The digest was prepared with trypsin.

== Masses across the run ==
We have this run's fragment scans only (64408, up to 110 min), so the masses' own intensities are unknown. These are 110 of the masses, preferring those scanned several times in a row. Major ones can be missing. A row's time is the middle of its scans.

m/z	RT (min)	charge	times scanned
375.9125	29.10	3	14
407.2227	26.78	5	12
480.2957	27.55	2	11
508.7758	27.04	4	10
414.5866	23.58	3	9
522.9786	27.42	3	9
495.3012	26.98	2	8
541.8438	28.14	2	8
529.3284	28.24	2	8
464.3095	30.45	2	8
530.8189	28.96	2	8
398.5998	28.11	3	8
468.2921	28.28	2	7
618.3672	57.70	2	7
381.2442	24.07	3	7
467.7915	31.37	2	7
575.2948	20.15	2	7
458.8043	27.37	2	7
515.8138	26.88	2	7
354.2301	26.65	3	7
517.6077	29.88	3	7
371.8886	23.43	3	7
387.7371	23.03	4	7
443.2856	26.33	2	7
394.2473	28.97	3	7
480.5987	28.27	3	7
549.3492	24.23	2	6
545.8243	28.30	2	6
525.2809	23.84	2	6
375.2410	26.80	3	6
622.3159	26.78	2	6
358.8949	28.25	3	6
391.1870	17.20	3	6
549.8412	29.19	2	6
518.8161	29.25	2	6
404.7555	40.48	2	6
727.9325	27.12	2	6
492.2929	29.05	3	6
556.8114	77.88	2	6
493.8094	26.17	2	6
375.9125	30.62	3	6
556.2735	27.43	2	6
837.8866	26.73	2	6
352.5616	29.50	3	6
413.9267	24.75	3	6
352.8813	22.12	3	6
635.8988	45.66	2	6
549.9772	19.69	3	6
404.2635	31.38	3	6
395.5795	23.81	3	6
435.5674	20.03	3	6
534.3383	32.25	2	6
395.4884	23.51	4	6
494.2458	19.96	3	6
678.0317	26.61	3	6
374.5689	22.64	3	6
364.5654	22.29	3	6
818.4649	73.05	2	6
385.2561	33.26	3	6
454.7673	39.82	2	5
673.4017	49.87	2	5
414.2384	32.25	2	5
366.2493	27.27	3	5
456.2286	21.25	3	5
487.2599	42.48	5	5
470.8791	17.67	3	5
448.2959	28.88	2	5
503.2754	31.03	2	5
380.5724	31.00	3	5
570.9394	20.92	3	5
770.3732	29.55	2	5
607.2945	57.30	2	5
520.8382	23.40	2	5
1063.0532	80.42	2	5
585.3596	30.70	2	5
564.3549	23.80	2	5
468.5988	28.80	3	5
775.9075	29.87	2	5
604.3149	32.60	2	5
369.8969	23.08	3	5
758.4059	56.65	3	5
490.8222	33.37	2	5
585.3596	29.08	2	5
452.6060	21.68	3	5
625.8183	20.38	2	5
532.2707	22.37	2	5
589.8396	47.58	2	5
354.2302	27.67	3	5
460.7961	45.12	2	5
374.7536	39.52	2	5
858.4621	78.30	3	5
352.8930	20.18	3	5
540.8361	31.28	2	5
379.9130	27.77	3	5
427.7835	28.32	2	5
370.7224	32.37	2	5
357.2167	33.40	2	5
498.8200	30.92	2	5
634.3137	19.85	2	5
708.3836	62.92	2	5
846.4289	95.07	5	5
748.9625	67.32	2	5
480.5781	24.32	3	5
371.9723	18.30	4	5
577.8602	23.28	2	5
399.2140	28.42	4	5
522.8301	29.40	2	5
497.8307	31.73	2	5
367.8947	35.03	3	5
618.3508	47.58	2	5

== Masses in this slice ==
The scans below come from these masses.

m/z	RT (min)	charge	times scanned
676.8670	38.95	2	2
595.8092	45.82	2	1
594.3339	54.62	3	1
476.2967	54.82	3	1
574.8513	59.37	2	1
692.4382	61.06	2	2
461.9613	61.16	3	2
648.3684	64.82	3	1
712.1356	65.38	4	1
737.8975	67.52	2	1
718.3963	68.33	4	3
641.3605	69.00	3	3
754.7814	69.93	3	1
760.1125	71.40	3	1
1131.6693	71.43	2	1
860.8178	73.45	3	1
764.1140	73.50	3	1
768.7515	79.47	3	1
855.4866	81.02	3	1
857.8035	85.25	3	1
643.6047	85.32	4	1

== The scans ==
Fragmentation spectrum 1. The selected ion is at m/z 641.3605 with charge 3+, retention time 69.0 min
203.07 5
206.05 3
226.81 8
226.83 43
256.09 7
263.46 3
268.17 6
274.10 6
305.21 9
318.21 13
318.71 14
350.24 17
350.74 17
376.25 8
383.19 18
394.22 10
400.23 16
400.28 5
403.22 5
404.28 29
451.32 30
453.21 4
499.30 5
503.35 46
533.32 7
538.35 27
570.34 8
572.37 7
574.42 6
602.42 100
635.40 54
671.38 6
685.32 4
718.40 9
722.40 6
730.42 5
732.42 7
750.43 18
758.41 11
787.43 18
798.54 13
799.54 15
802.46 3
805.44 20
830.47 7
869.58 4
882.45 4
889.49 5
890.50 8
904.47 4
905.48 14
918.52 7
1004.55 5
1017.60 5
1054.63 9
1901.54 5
Ions assigned:
m/z 400.23: y4
m/z 499.30: y5 +V
m/z 570.34: y6 +A
m/z 671.38: y7 +T
m/z 758.41: y8 +S
m/z 905.48: y9 +F
m/z 1004.55: y10 +V
m/z 404.28: b1 +(tmtpro)-V
m/z 533.32: b2 +E
m/z 718.40: b4 +GQ
m/z 805.44: b5 +S
m/z 918.52: b6 +I
m/z 1017.60: b7 +V
m/z 787.43: b5-H2O
m/z 268.17: int(AVP)
m/z 305.21: whole tag
Proposed sequence: (tmtpro)-VEGQSIVFSTAVPAGR [high, 99%]
Probable second peptide in the scan: (tmtpro)-VVVPVADSVDPSK(tmtpro), charge 3, m/z 640.71; its peaks: y1 451.32, b2 503.35, y2 538.35, b3 602.42, y3 635.40, y4 750.43, b5 798.54, b6 869.58

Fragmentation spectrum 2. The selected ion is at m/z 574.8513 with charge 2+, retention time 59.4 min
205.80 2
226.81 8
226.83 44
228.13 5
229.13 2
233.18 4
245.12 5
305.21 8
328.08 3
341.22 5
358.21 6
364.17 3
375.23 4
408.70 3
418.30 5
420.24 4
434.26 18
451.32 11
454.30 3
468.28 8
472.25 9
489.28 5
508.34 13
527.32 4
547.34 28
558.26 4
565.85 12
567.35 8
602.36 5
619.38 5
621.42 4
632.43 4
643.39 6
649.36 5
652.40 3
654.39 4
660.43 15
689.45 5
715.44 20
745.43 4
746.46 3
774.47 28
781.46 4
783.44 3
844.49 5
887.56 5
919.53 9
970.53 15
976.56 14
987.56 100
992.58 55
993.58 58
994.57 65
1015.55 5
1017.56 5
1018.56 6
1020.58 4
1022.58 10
Ions assigned:
m/z 375.23: y3 +LSR
m/z 489.28: y4 +N
m/z 602.36: y5 +I
m/z 715.44: y6 +I
m/z 434.26: b1 +(tmtpro)-E
m/z 547.34: b2 +I
m/z 660.43: b3 +I
m/z 774.47: b4 +N
m/z 887.56: b5 +L
m/z 245.12: y2-NH3
m/z 358.21: y3-NH3
m/z 472.25: y4-NH3
m/z 632.43: a3
m/z 565.85: precursor-H2O²⁺
m/z 341.22: int(IIN)
m/z 454.30: int(IINL)
m/z 305.21: whole tag
Proposed sequence: (tmtpro)-EIINLSR [high, 99%]

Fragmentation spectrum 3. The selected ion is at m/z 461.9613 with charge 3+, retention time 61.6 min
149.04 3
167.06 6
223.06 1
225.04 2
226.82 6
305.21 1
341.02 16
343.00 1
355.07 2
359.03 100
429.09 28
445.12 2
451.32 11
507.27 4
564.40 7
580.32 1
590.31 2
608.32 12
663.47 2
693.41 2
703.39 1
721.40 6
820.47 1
Ions assigned:
m/z 451.32: y1 +K(tmtpro)
m/z 564.40: y2 +L
m/z 663.47: y3 +V
m/z 507.27: b2 +(tmtpro)-SN(deam)
m/z 608.32: b3 +T
m/z 721.40: b4 +I
m/z 820.47: b5 +V
m/z 590.31: b3-H2O
m/z 703.39: b4-H2O
m/z 580.32: a3
m/z 693.41: a4
m/z 305.21: whole tag
Proposed sequence: (tmtpro)-SN(deam)TIVLK(tmtpro) [fairly high, 95%]

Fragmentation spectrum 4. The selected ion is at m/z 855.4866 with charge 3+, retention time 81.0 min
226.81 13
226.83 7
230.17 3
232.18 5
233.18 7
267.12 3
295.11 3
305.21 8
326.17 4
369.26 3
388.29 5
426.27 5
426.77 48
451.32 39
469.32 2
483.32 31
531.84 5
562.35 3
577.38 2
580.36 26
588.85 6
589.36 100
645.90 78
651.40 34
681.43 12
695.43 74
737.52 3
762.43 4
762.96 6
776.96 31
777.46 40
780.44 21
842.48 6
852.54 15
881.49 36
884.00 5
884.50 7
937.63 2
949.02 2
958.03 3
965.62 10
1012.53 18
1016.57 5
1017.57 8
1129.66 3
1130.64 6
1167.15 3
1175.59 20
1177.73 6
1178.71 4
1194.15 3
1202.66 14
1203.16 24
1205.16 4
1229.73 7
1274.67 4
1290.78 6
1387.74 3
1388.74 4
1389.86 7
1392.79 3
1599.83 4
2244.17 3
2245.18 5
Ions assigned:
m/z 451.32: y1 +K(tmtpro)
m/z 580.36: y2 +E
m/z 651.40: y3 +A
m/z 780.44: y4 +E
m/z 881.49: y5 +T
m/z 1012.53: y6 +M
m/z 1175.59: y7 +Y
m/z 1274.67: y8 +V
m/z 1387.74: y9 +L
m/z 1599.83: y11 +PD
m/z 737.52: b1 +(tmtpro)-K(tmtpro)
m/z 369.26: b1²⁺
m/z 852.54: b2 +D
m/z 426.77: b2²⁺
m/z 965.62: b3 +L
m/z 483.32: b3²⁺
m/z 531.84: b4²⁺ +P
m/z 589.36: b5²⁺ +D
m/z 1290.78: b6 +L
m/z 645.90: b6²⁺
m/z 1389.86: b7 +V
m/z 695.43: b7²⁺
m/z 776.96: b8²⁺ +Y
m/z 842.48: b9²⁺ +M
m/z 562.35: y2-H2O
m/z 762.43: y4-H2O
m/z 884.00: b10-H2O²⁺
m/z 937.63: a3
m/z 267.12: int(YM-CO)
m/z 295.11: int(YM)
m/z 326.17: int(DLP)
m/z 305.21: whole tag
m/z 777.46: b8²⁺ 13C
m/z 884.50: b10-H2O²⁺ 13C
m/z 1388.74: y9 13C
Proposed sequence: (tmtpro)-K(tmtpro)DLPDLVYMTEAEK(tmtpro) [high, 99%]

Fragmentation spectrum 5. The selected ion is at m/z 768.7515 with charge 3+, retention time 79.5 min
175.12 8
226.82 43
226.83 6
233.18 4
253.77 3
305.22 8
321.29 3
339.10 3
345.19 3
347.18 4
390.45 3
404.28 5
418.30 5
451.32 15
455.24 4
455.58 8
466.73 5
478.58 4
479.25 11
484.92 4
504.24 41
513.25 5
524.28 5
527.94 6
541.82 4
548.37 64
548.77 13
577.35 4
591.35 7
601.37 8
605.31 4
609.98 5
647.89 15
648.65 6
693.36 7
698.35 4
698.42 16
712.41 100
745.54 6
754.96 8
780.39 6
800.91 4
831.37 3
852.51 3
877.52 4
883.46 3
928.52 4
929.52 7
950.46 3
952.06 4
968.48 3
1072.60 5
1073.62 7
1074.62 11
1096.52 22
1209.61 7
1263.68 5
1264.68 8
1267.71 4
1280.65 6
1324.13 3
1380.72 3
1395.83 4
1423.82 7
Ions assigned:
m/z 451.32: y1 +K(tmtpro)
m/z 548.37: y2 +P
m/z 877.52: y5 +DTI
m/z 693.36: b3 +(tmtpro)-DIC(cam)
m/z 780.39: b4 +S
m/z 968.48: b6 +ST
m/z 1096.52: b8 +GA
m/z 1209.61: b9 +L
m/z 1280.65: b10 +A
m/z 950.46: b6-H2O
m/z 305.22: whole tag
Proposed sequence: (tmtpro)-DIC(cam)SSTGALAFDTIPK(tmtpro) [high, 98%]

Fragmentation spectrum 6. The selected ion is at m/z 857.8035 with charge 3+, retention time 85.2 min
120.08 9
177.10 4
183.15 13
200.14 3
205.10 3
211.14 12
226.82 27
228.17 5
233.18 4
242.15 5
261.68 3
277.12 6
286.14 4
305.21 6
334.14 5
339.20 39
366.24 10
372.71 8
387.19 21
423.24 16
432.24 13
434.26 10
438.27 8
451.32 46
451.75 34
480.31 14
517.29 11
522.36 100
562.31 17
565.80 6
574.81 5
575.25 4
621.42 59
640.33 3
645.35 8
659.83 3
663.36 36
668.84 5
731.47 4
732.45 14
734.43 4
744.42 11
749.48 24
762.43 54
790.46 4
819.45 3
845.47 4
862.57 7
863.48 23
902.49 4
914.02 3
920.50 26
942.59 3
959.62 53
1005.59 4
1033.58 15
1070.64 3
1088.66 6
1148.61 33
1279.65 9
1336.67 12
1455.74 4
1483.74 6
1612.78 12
Ions assigned:
m/z 451.32: y1 +K(tmtpro)
m/z 522.36: y2 +A
m/z 261.68: y2²⁺
m/z 621.42: y3 +V
m/z 749.48: y4 +Q
m/z 862.57: y5 +L
m/z 959.62: y6 +P
m/z 480.31: y6²⁺
m/z 1088.66: y7 +E
m/z 434.26: b1 +(tmtpro)-E
m/z 562.31: b3 +GA
m/z 663.36: b4 +T
m/z 762.43: b5 +V
m/z 863.48: b6 +T
m/z 920.50: b7 +G
m/z 1033.58: b8 +L
m/z 1148.61: b9 +D
m/z 1279.65: b10 +M
m/z 1336.67: b11 +G
m/z 1483.74: b12 +F
m/z 1612.78: b13 +E
m/z 731.47: y4-H2O
m/z 732.45: y4-NH3
m/z 942.59: y6-NH3
m/z 1070.64: y7-H2O
m/z 645.35: b4-H2O
m/z 744.42: b5-H2O
m/z 845.47: b6-H2O
m/z 902.49: b7-H2O
m/z 734.43: a5
m/z 1005.59: a8
m/z 1455.74: a12
m/z 177.10: int(GF-CO)
m/z 183.15: int(PL-CO)
m/z 205.10: int(GF)
m/z 211.14: int(PL)
m/z 242.15: int(LQ)
m/z 277.12: int(FE)
m/z 286.14: int(GLD)
m/z 334.14: int(GFE)
m/z 339.20: int(PLQ)
m/z 387.19: int(TGLD)
m/z 438.27: int(PLQV)
m/z 120.08: imm F
m/z 305.21: whole tag
Proposed sequence: (tmtpro)-EGATVTGLDMGFEPLQVAK(tmtpro) [high, 99%]

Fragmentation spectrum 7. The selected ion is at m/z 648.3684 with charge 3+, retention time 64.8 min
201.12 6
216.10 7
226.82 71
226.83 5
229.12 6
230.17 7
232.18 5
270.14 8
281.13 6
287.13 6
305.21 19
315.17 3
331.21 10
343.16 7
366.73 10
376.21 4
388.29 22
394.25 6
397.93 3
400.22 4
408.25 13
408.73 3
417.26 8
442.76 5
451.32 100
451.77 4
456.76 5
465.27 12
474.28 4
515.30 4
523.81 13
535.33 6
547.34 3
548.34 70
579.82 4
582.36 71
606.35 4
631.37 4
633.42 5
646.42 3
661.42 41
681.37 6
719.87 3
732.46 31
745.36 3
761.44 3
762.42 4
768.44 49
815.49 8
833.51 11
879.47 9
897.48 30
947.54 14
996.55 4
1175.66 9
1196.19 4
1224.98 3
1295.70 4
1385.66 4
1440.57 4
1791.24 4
Ions assigned:
m/z 451.32: y1 +K(tmtpro)
m/z 582.36: y2 +M
m/z 768.44: y3 +W
m/z 897.48: y4 +E
m/z 996.55: y5 +V
m/z 548.34: b2 +K(tmtpro)D
m/z 661.42: b3 +I
m/z 331.21: b3²⁺
m/z 732.46: b4 +A
m/z 366.73: b4²⁺
m/z 833.51: b5 +T
m/z 417.26: b5²⁺
m/z 947.54: b6 +N
m/z 474.28: b6²⁺
m/z 523.81: b7²⁺ +V
m/z 1175.66: b8 +E
m/z 681.37: b9²⁺ +W
m/z 376.21: y3-NH3²⁺
m/z 879.47: y4-H2O
m/z 815.49: b5-H2O
m/z 408.25: b5-H2O²⁺
m/z 465.27: b6-H2O²⁺
m/z 515.30: b7-NH3²⁺
m/z 579.82: b8-NH3²⁺
m/z 633.42: a3
m/z 201.12: int(DI-CO)
m/z 216.10: int(TN)
m/z 229.12: int(DI)
m/z 287.13: int(ATN)
m/z 315.17: int(TNV)
m/z 343.16: int(NVE)
m/z 400.22: int(IATN)
m/z 305.21: whole tag
Proposed sequence: K(tmtpro)DIATNVEWMK(tmtpro) [high, 98%]

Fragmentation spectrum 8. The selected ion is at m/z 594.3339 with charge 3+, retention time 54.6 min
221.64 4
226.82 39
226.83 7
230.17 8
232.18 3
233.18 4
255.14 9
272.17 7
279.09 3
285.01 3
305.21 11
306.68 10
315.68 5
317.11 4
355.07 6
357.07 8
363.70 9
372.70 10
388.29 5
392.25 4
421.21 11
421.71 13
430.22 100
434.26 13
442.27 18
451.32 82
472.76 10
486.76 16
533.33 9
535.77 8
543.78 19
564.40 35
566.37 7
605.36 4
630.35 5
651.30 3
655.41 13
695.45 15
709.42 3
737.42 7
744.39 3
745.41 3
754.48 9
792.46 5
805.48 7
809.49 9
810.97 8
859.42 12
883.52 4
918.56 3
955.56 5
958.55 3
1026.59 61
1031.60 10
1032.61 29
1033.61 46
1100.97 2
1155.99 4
Ions assigned:
m/z 451.32: y1 +K(tmtpro)
m/z 564.40: y2 +L
m/z 695.45: y3 +M
m/z 809.49: y4 +N
m/z 442.27: b1 +(tmtpro)-H
m/z 221.64: b1²⁺
m/z 630.35: b3 +TS
m/z 315.68: b3²⁺
m/z 744.39: b4 +N
m/z 372.70: b4²⁺
m/z 859.42: b5 +D
m/z 430.22: b5²⁺
m/z 486.76: b6²⁺ +L
m/z 543.78: b7²⁺ +N
m/z 792.46: y4-NH3
m/z 306.68: b3-H2O²⁺
m/z 363.70: b4-H2O²⁺
m/z 421.21: b5-H2O²⁺
m/z 317.11: int(SND)
m/z 305.21: whole tag
Proposed sequence: (tmtpro)-HTSNDLNMLK(tmtpro) [high, 99%]

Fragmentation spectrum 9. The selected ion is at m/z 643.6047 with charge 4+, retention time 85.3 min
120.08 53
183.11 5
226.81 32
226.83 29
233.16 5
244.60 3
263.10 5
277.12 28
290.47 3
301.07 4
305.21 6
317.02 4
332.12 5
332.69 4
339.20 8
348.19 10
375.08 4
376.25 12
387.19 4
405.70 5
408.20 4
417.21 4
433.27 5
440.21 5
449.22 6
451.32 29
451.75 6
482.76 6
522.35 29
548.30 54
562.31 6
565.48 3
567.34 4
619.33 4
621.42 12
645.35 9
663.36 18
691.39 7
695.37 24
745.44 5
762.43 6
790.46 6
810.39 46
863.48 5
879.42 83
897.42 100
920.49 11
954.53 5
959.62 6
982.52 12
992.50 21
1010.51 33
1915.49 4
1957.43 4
Same neutral mass as scan 6, in a different charge state and at about the same time. The peaks in common include scan 6's b4, b5, b6, b7, y1, y2, y3 and y6.
Ions assigned:
m/z 451.32: y1 +K(tmtpro)
m/z 522.35: y2 +A
m/z 621.42: y3 +V
m/z 959.62: y6 +PLQ
m/z 562.31: b3 +(tmtpro)-EGA
m/z 663.36: b4 +T
m/z 762.43: b5 +V
m/z 863.48: b6 +T
m/z 920.49: b7 +G
m/z 645.35: b4-H2O
m/z 339.20: int(PLQ)
m/z 387.19: int(TGLD)
m/z 120.08: imm F
m/z 305.21: whole tag
Proposed sequence: (tmtpro)-EGATVTGLDMGFEPLQVAK(tmtpro) [high, 99%]

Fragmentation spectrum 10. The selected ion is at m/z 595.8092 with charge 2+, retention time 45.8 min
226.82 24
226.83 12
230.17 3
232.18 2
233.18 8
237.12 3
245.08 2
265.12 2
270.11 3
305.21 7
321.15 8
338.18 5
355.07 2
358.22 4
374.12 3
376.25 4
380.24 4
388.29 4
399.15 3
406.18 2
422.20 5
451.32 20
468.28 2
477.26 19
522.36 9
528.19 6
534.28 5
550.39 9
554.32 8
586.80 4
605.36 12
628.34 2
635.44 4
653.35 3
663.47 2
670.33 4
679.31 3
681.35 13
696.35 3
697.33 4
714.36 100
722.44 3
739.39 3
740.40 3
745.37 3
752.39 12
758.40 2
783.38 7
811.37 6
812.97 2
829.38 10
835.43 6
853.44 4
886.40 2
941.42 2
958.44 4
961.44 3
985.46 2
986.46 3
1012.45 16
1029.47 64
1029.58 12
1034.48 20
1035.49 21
Ions assigned:
m/z 338.18: y2 +YR
m/z 714.36: y6
m/z 829.38: y7 +N(deam)
m/z 477.26: b2 +(tmtpro)-GN(deam)
m/z 534.28: b3 +G
m/z 681.35: b4 +F
m/z 752.39: b5 +A
m/z 853.44: b6 +T
m/z 321.15: y2-NH3
m/z 422.20: y3-NH3
m/z 696.35: y6-H2O
m/z 697.33: y6-NH3
m/z 811.37: y7-H2O
m/z 835.43: b6-H2O
m/z 653.35: a4
m/z 586.80: precursor-H2O²⁺
m/z 305.21: whole tag
Proposed sequence: (tmtpro)-GN(deam)GFATYR [high, 99%]

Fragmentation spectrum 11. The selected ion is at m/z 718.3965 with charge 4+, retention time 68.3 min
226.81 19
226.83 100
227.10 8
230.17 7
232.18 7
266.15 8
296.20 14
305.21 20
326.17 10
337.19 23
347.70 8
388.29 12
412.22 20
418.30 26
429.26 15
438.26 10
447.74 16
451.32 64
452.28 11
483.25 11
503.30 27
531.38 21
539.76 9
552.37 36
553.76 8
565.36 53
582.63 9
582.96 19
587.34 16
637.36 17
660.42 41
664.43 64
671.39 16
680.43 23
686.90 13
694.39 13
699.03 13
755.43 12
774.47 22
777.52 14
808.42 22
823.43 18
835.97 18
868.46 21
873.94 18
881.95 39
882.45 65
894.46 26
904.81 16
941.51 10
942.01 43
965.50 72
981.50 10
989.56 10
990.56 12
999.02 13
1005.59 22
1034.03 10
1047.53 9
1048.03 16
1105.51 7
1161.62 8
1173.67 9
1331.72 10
Ions assigned:
m/z 451.32: y1 +K(tmtpro)
m/z 565.36: y2 +N
m/z 664.43: y3 +V
m/z 777.52: y4 +I
m/z 941.51: y13²⁺
m/z 418.30: b1 +(tmtpro)-L
m/z 531.38: b2 +L
m/z 660.42: b3 +E
m/z 774.47: b4 +N
m/z 989.56: b6 +TN
m/z 808.42: b11²⁺
m/z 881.95: b12²⁺ +F
m/z 1047.53: b15²⁺ +PPH
m/z 305.21: whole tag
m/z 882.45: b12²⁺ 13C
m/z 990.56: b6 13C
m/z 1048.03: b15²⁺ 13C
Proposed sequence: (tmtpro)-LLENTNPDEERFPPHIVNK(tmtpro) [high, 99%]

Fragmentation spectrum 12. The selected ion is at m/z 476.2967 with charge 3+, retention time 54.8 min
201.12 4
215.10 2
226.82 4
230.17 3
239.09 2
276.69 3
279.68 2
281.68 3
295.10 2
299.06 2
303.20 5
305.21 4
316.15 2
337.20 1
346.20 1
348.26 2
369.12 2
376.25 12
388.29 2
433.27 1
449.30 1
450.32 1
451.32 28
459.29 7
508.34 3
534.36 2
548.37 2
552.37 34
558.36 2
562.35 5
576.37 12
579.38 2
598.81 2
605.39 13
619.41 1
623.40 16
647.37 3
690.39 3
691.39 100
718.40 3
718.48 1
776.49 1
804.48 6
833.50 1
Ions assigned:
m/z 451.32: y1 +K(tmtpro)
m/z 552.37: y2 +T
m/z 276.69: y2²⁺
m/z 623.40: y3 +A
m/z 376.25: b1 +(tmtpro)-A
m/z 576.37: b3 +TV
m/z 691.39: b4 +D
m/z 804.48: b5 +I
m/z 534.36: y2-H2O
m/z 605.39: y3-H2O
m/z 303.20: y3-H2O²⁺
m/z 718.48: y4-H2O
m/z 833.50: y5-H2O
m/z 459.29: b2-H2O
m/z 558.36: b3-H2O
m/z 348.26: a1
m/z 449.30: a2
m/z 548.37: a3
m/z 776.49: a5
m/z 201.12: int(TV)
m/z 215.10: int(VD)
m/z 316.15: int(TVD)
m/z 305.21: whole tag
Proposed sequence: (tmtpro)-ATVDIATK(tmtpro) [high, 99%]

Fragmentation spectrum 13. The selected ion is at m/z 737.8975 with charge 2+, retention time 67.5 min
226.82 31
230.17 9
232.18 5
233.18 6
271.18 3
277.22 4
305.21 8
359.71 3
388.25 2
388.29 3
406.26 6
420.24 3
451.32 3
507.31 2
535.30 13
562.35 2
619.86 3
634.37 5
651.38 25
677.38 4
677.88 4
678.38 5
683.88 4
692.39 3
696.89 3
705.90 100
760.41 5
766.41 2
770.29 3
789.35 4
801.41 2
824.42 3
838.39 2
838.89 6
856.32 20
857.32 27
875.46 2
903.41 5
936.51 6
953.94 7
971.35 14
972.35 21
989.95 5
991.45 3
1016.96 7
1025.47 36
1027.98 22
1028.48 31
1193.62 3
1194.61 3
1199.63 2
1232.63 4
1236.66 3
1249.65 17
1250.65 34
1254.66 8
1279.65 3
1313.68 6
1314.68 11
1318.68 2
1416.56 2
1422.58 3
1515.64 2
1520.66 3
Ions assigned:
m/z 651.38: y5
m/z 766.41: y6 +D
m/z 936.51: y8 +GI
m/z 824.42: b5
m/z 271.18: y2-NH3
m/z 760.41: b5-CH4SO
m/z 705.90: precursor-CH4SO²⁺
m/z 305.21: whole tag
Proposed sequence: (tmtpro)-M(ox)SGIDSYLLR [fairly high, 90%]

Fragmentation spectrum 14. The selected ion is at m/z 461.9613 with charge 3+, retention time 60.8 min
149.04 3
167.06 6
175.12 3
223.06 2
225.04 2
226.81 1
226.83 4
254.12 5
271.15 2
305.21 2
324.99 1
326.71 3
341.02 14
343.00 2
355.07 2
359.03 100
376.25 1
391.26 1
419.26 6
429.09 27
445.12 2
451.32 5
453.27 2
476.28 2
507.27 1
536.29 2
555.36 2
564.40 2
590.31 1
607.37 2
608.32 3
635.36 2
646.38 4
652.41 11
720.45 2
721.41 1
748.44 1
Same precursor as scan 3. The peaks in common include that scan's b2, b3, b4, y1 and y2.
Ions assigned:
m/z 451.32: y1 +K(tmtpro)
m/z 564.40: y2 +L
m/z 507.27: b2 +(tmtpro)-SN(deam)
m/z 608.32: b3 +T
m/z 721.41: b4 +I
m/z 590.31: b3-H2O
m/z 305.21: whole tag
Proposed sequence: (tmtpro)-SN(deam)TIVLK(tmtpro) [medium, 80%]

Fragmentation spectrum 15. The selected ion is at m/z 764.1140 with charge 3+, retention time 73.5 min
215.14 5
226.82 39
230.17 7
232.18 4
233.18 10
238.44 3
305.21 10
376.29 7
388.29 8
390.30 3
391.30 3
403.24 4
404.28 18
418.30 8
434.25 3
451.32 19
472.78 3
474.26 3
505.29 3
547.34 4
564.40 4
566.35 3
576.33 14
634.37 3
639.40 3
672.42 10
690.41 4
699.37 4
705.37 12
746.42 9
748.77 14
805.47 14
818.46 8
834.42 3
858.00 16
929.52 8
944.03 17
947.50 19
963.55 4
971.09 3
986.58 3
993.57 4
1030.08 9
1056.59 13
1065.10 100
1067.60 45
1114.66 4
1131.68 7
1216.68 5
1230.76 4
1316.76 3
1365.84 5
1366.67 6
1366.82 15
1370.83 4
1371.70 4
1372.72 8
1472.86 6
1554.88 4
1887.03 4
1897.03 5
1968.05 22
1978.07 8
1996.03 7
Ions assigned:
m/z 451.32: y1 +K(tmtpro)
m/z 805.47: y4 +PT(fo)Q
m/z 403.24: y4²⁺
m/z 1131.68: y7 +GIR
m/z 566.35: y7²⁺
m/z 1230.76: y8 +V
m/z 672.42: y9²⁺ +I
m/z 1472.86: y10 +E
m/z 858.00: y12²⁺ +EI
m/z 1887.03: y14 +GD
m/z 944.03: y14²⁺
m/z 404.28: b1 +(tmtpro)-V
m/z 576.33: b3 +GD
m/z 705.37: b4 +E
m/z 818.46: b5 +I
m/z 947.50: b6 +E
m/z 1216.68: b9 +IVG
m/z 690.41: y3-H2O
m/z 472.78: y5-NH3²⁺
m/z 1114.66: y7-NH3
m/z 376.29: a1
m/z 305.21: whole tag
Proposed sequence: (tmtpro)-VGDEIEIVGIRPT(fo)QK(tmtpro) [fairly high, 85%]

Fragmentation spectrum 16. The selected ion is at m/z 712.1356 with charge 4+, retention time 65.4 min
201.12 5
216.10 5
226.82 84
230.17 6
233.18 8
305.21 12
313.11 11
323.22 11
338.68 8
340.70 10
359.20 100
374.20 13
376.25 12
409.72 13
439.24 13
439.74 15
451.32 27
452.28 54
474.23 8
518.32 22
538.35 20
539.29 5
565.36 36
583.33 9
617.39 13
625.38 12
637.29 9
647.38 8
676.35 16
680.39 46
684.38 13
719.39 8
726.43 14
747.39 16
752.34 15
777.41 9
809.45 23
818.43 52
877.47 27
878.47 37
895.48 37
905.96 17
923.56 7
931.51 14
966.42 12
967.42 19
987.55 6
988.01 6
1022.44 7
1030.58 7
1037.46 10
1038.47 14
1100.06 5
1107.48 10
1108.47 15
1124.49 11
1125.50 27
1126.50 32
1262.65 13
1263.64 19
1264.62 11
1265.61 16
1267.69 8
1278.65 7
Ions assigned:
m/z 451.32: y1 +K(tmtpro)
m/z 538.35: y2 +S
m/z 625.38: y3 +S
m/z 726.43: y4 +T
m/z 676.35: b4
m/z 747.39: b5 +A
m/z 818.43: b6 +A
m/z 931.51: b7 +L
m/z 1030.58: b8 +V
m/z 719.39: a5
m/z 305.21: whole tag
Proposed sequence: (tmtpro)-QADGAALVSSGNNM(ox)VLVTATSSK(tmtpro) [fairly high, 90%]
Probable second peptide in the scan: (tmtpro)-FIDQSISANTNYDPSR, charge 3, m/z 711.36; its peaks: y3 359.20, y4 474.23, b2 565.36, y5 637.29, b3 680.39, b5 895.48, y8 966.42, y9 1037.46, y10 1124.49

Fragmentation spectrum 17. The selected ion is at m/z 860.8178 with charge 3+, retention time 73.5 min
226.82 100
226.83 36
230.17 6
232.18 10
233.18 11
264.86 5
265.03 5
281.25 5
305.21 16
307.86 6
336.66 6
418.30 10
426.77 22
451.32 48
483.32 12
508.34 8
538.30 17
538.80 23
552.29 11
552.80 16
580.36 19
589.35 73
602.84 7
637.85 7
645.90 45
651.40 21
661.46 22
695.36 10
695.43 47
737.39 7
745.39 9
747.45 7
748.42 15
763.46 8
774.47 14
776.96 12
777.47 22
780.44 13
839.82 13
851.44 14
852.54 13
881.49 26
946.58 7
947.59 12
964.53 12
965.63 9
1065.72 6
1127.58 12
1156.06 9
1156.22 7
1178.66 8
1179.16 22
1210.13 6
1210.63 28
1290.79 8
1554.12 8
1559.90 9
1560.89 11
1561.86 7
Relative to scan 4, the neutral mass is about 15.99 Da heavier. Recurring here: that scan's b6²⁺, b7²⁺, b8²⁺, y1, y2, y3, y4 and y5.
Ions assigned:
m/z 451.32: y1 +K(tmtpro)
m/z 580.36: y2 +E
m/z 651.40: y3 +A
m/z 780.44: y4 +E
m/z 881.49: y5 +T
m/z 852.54: b2 +(tmtpro)-K(tmtpro)D
m/z 426.77: b2²⁺
m/z 965.63: b3 +L
m/z 483.32: b3²⁺
m/z 589.35: b5²⁺ +PD
m/z 1290.79: b6 +L
m/z 645.90: b6²⁺
m/z 695.43: b7²⁺ +V
m/z 776.96: b8²⁺ +Y
m/z 964.53: y6-CH4SO
m/z 1127.58: y7-CH4SO
m/z 305.21: whole tag
Proposed sequence: (tmtpro)-K(tmtpro)DLPDLVYM(ox)TEAEK(tmtpro) [high, 99%]

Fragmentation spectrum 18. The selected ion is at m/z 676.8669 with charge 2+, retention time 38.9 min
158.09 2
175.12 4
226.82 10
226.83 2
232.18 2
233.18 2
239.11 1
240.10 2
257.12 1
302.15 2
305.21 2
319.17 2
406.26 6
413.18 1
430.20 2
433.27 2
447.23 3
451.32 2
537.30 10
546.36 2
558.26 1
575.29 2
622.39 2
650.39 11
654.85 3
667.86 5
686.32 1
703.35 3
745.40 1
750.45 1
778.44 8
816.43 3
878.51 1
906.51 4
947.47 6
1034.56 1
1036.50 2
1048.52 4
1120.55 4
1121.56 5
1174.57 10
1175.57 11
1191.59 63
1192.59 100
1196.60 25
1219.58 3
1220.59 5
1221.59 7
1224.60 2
Ions assigned:
m/z 175.12: y1 +R
m/z 319.17: y3 +GS
m/z 447.23: y4 +Q
m/z 575.29: y5 +Q
m/z 703.35: y6 +Q
m/z 816.43: y7 +L
m/z 947.47: y8 +M
m/z 406.26: b1 +(tmtpro)-T
m/z 537.30: b2 +M
m/z 650.39: b3 +L
m/z 778.44: b4 +Q
m/z 906.51: b5 +Q
m/z 1034.56: b6 +Q
m/z 158.09: y1-NH3
m/z 302.15: y3-NH3
m/z 430.20: y4-NH3
m/z 558.26: y5-NH3
m/z 686.32: y6-NH3
m/z 622.39: a3
m/z 750.45: a4
m/z 878.51: a5
m/z 667.86: precursor-H2O²⁺
m/z 305.21: whole tag
Proposed sequence: (tmtpro)-TMLQQQGSR [high, 99%]

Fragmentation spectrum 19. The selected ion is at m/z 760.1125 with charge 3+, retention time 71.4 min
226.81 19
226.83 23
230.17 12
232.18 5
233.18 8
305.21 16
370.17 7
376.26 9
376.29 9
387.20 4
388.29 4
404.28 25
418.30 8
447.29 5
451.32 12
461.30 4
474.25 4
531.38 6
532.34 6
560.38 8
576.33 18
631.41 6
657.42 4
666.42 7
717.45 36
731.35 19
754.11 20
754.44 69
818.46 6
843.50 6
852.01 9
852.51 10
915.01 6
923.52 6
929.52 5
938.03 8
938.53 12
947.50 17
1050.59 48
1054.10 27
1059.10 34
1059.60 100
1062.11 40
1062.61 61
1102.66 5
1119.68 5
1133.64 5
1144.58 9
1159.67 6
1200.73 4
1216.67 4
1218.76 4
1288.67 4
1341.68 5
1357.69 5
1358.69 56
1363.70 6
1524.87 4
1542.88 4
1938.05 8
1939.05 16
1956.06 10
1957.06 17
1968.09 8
Relative to scan 15, the neutral mass is about 12.00 Da lighter. Recurring here: scan 15's b1, b3, b5, b6, b9 and y1. Moved by the same mass, divided by the ion's charge: that scan's y7 to 1119.68, y8 to 1218.76, y9²⁺ to 666.42, y12²⁺ to 852.01, y14²⁺ to 938.03.
Ions assigned:
m/z 451.32: y1 +K(tmtpro)
m/z 1119.68: y7
m/z 1218.76: y8 +V
m/z 666.42: y9²⁺ +I
m/z 852.01: y12²⁺ +EIE
m/z 938.03: y14²⁺ +GD
m/z 404.28: b1 +(tmtpro)-V
m/z 461.30: b2 +G
m/z 576.33: b3 +D
m/z 818.46: b5 +EI
m/z 947.50: b6 +E
m/z 1159.67: b8 +IV
m/z 1216.67: b9 +G
m/z 1102.66: y7-NH3
m/z 1200.73: y8-H2O
m/z 657.42: y9-H2O²⁺
m/z 843.50: y12-NH3²⁺
m/z 929.52: y14-NH3²⁺
m/z 376.29: a1
m/z 754.11: precursor-H2O³⁺
m/z 754.44: precursor-NH3³⁺
m/z 305.21: whole tag
m/z 852.51: y12²⁺ 13C
m/z 938.53: y14²⁺ 13C
Proposed sequence: (tmtpro)-VGDEIEIVGIRP(ox)TQK(tmtpro) [medium, 70%]

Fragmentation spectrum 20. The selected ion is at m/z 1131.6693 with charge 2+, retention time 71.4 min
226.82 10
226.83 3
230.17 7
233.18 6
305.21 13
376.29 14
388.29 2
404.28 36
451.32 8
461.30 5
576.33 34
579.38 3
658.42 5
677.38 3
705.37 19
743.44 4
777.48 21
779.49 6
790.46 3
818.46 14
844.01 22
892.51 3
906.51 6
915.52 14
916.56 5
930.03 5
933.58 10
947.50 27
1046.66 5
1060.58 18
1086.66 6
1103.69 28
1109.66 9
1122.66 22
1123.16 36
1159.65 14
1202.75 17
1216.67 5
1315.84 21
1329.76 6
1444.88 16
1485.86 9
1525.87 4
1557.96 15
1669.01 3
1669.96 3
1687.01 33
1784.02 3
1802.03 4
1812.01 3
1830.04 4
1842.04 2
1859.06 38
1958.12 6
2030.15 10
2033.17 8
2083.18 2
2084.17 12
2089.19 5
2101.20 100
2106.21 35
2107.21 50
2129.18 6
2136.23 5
Compared with scan 15, the neutral mass is about 28.00 Da lighter. The peaks in common include that scan's b1, b3, b4, b5, b6, b9 and y1. Moved by the same mass, divided by the ion's charge: that scan's y4 to 777.48, y7 to 1103.69, y8 to 1202.75, y9²⁺ to 658.42, y10 to 1444.88.
Ions assigned:
m/z 451.32: y1 +K(tmtpro)
m/z 579.38: y2 +Q
m/z 777.48: y4 +PT
m/z 933.58: y5 +R
m/z 1046.66: y6 +I
m/z 1103.69: y7 +G
m/z 1202.75: y8 +V
m/z 1315.84: y9 +I
m/z 658.42: y9²⁺
m/z 1444.88: y10 +E
m/z 1557.96: y11 +I
m/z 779.49: y11²⁺
m/z 1687.01: y12 +E
m/z 844.01: y12²⁺
m/z 1802.03: y13 +D
m/z 1859.06: y14 +G
m/z 930.03: y14²⁺
m/z 404.28: b1 +(tmtpro)-V
m/z 461.30: b2 +G
m/z 576.33: b3 +D
m/z 705.37: b4 +E
m/z 818.46: b5 +I
m/z 947.50: b6 +E
m/z 1060.58: b7 +I
m/z 1159.65: b8 +V
m/z 1216.67: b9 +G
m/z 1329.76: b10 +I
m/z 1485.86: b11 +R
m/z 743.44: b11²⁺
m/z 1812.01: b14 +PTQ
m/z 906.51: b14²⁺
m/z 916.56: y5-NH3
m/z 1086.66: y7-NH3
m/z 1784.02: y13-H2O
m/z 892.51: y13-H2O²⁺
m/z 1842.04: y14-NH3
m/z 376.29: a1
m/z 677.38: a4
m/z 790.46: a5
m/z 1122.66: precursor-H2O²⁺
m/z 1123.16: precursor-NH3²⁺
m/z 305.21: whole tag
Proposed sequence: (tmtpro)-VGDEIEIVGIRPTQK(tmtpro) [high, 99%]

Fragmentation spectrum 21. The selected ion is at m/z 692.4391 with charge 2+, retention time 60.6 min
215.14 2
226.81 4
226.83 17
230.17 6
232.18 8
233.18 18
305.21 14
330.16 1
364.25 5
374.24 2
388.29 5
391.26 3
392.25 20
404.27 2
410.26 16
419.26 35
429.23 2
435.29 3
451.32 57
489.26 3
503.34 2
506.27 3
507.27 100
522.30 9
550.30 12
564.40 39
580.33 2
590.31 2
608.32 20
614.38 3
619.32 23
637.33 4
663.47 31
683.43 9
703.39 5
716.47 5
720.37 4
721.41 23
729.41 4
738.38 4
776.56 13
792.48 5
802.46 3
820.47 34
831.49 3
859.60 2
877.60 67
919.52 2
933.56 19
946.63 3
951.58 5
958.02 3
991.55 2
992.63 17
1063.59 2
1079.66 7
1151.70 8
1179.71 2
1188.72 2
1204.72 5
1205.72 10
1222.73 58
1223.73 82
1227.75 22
The same neutral mass as scan 3, at another charge. Recurring here: that scan's b2, b3, b4, b5, y1, y2 and y3.
Ions assigned:
m/z 451.32: y1 +K(tmtpro)
m/z 564.40: y2 +L
m/z 663.47: y3 +V
m/z 776.56: y4 +I
m/z 877.60: y5 +T
m/z 992.63: y6 +N(deam)
m/z 392.25: b1 +(tmtpro)-S
m/z 507.27: b2 +N(deam)
m/z 608.32: b3 +T
m/z 721.41: b4 +I
m/z 820.47: b5 +V
m/z 933.56: b6 +L
m/z 859.60: y5-H2O
m/z 489.26: b2-H2O
m/z 590.31: b3-H2O
m/z 703.39: b4-H2O
m/z 802.46: b5-H2O
m/z 364.25: a1
m/z 580.33: a3
m/z 792.48: a5
m/z 683.43: precursor-H2O²⁺
m/z 215.14: int(TI)
m/z 330.16: int(N(deam)TI)
m/z 429.23: int(N(deam)TIV)
m/z 305.21: whole tag
Proposed sequence: (tmtpro)-SN(deam)TIVLK(tmtpro) [high, 99%]

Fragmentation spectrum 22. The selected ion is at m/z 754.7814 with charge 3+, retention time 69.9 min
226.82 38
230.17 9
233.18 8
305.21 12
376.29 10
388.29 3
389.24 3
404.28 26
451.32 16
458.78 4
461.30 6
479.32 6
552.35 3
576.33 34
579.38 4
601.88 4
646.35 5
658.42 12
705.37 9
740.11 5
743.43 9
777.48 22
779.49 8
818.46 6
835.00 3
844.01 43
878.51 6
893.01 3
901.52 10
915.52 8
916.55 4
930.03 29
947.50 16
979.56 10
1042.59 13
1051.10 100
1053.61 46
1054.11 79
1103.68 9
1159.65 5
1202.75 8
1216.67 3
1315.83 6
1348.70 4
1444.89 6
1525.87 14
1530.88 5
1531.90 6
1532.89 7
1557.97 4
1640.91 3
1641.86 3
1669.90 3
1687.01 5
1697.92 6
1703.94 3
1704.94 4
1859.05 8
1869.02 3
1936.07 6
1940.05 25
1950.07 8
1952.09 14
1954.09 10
The same neutral mass as scan 20, at another charge. Recurring here: scan 20's y9²⁺, y10, y11, y11²⁺, y12, y12²⁺, y14 and y14²⁺.
Ions assigned:
m/z 451.32: y1 +K(tmtpro)
m/z 579.38: y2 +Q
m/z 777.48: y4 +PT
m/z 389.24: y4²⁺
m/z 1103.68: y7 +GIR
m/z 552.35: y7²⁺
m/z 1202.75: y8 +V
m/z 601.88: y8²⁺
m/z 1315.83: y9 +I
m/z 658.42: y9²⁺
m/z 1444.89: y10 +E
m/z 1557.97: y11 +I
m/z 779.49: y11²⁺
m/z 1687.01: y12 +E
m/z 844.01: y12²⁺
m/z 901.52: y13²⁺ +D
m/z 1859.05: y14 +G
m/z 930.03: y14²⁺
m/z 404.28: b1 +(tmtpro)-V
m/z 461.30: b2 +G
m/z 576.33: b3 +D
m/z 705.37: b4 +E
m/z 818.46: b5 +I
m/z 947.50: b6 +E
m/z 1159.65: b8 +IV
m/z 1216.67: b9 +G
m/z 743.43: b11²⁺ +IR
m/z 916.55: y5-NH3
m/z 458.78: y5-NH3²⁺
m/z 835.00: y12-H2O²⁺
m/z 893.01: y13-NH3²⁺
m/z 376.29: a1
m/z 305.21: whole tag
Proposed sequence: (tmtpro)-VGDEIEIVGIRPTQK(tmtpro) [high, 99%]

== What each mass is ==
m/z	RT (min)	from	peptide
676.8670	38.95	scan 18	(tmtpro)-TMLQQQGSR
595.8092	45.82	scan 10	(tmtpro)-GN(deam)GFATYR
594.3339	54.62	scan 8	(tmtpro)-HTSNDLNMLK(tmtpro)
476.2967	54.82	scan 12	(tmtpro)-ATVDIATK(tmtpro)
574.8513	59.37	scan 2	(tmtpro)-EIINLSR
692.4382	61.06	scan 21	(tmtpro)-SN(deam)TIVLK(tmtpro)
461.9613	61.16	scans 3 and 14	(tmtpro)-SN(deam)TIVLK(tmtpro)
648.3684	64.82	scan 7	K(tmtpro)DIATNVEWMK(tmtpro)
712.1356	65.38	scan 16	(tmtpro)-QADGAALVSSGNNM(ox)VLVTATSSK(tmtpro)
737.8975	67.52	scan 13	(tmtpro)-M(ox)SGIDSYLLR
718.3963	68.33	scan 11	(tmtpro)-LLENTNPDEERFPPHIVNK(tmtpro)
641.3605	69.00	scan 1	(tmtpro)-VEGQSIVFSTAVPAGR
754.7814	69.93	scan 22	(tmtpro)-VGDEIEIVGIRPTQK(tmtpro)
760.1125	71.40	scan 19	(tmtpro)-VGDEIEIVGIRP(ox)TQK(tmtpro) (uncertain)
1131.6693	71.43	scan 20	(tmtpro)-VGDEIEIVGIRPTQK(tmtpro)
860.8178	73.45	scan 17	(tmtpro)-K(tmtpro)DLPDLVYM(ox)TEAEK(tmtpro)
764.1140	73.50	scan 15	(tmtpro)-VGDEIEIVGIRPT(fo)QK(tmtpro)
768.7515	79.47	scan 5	(tmtpro)-DIC(cam)SSTGALAFDTIPK(tmtpro)
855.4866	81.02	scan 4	(tmtpro)-K(tmtpro)DLPDLVYMTEAEK(tmtpro)
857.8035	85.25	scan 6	(tmtpro)-EGATVTGLDMGFEPLQVAK(tmtpro)
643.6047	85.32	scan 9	(tmtpro)-EGATVTGLDMGFEPLQVAK(tmtpro)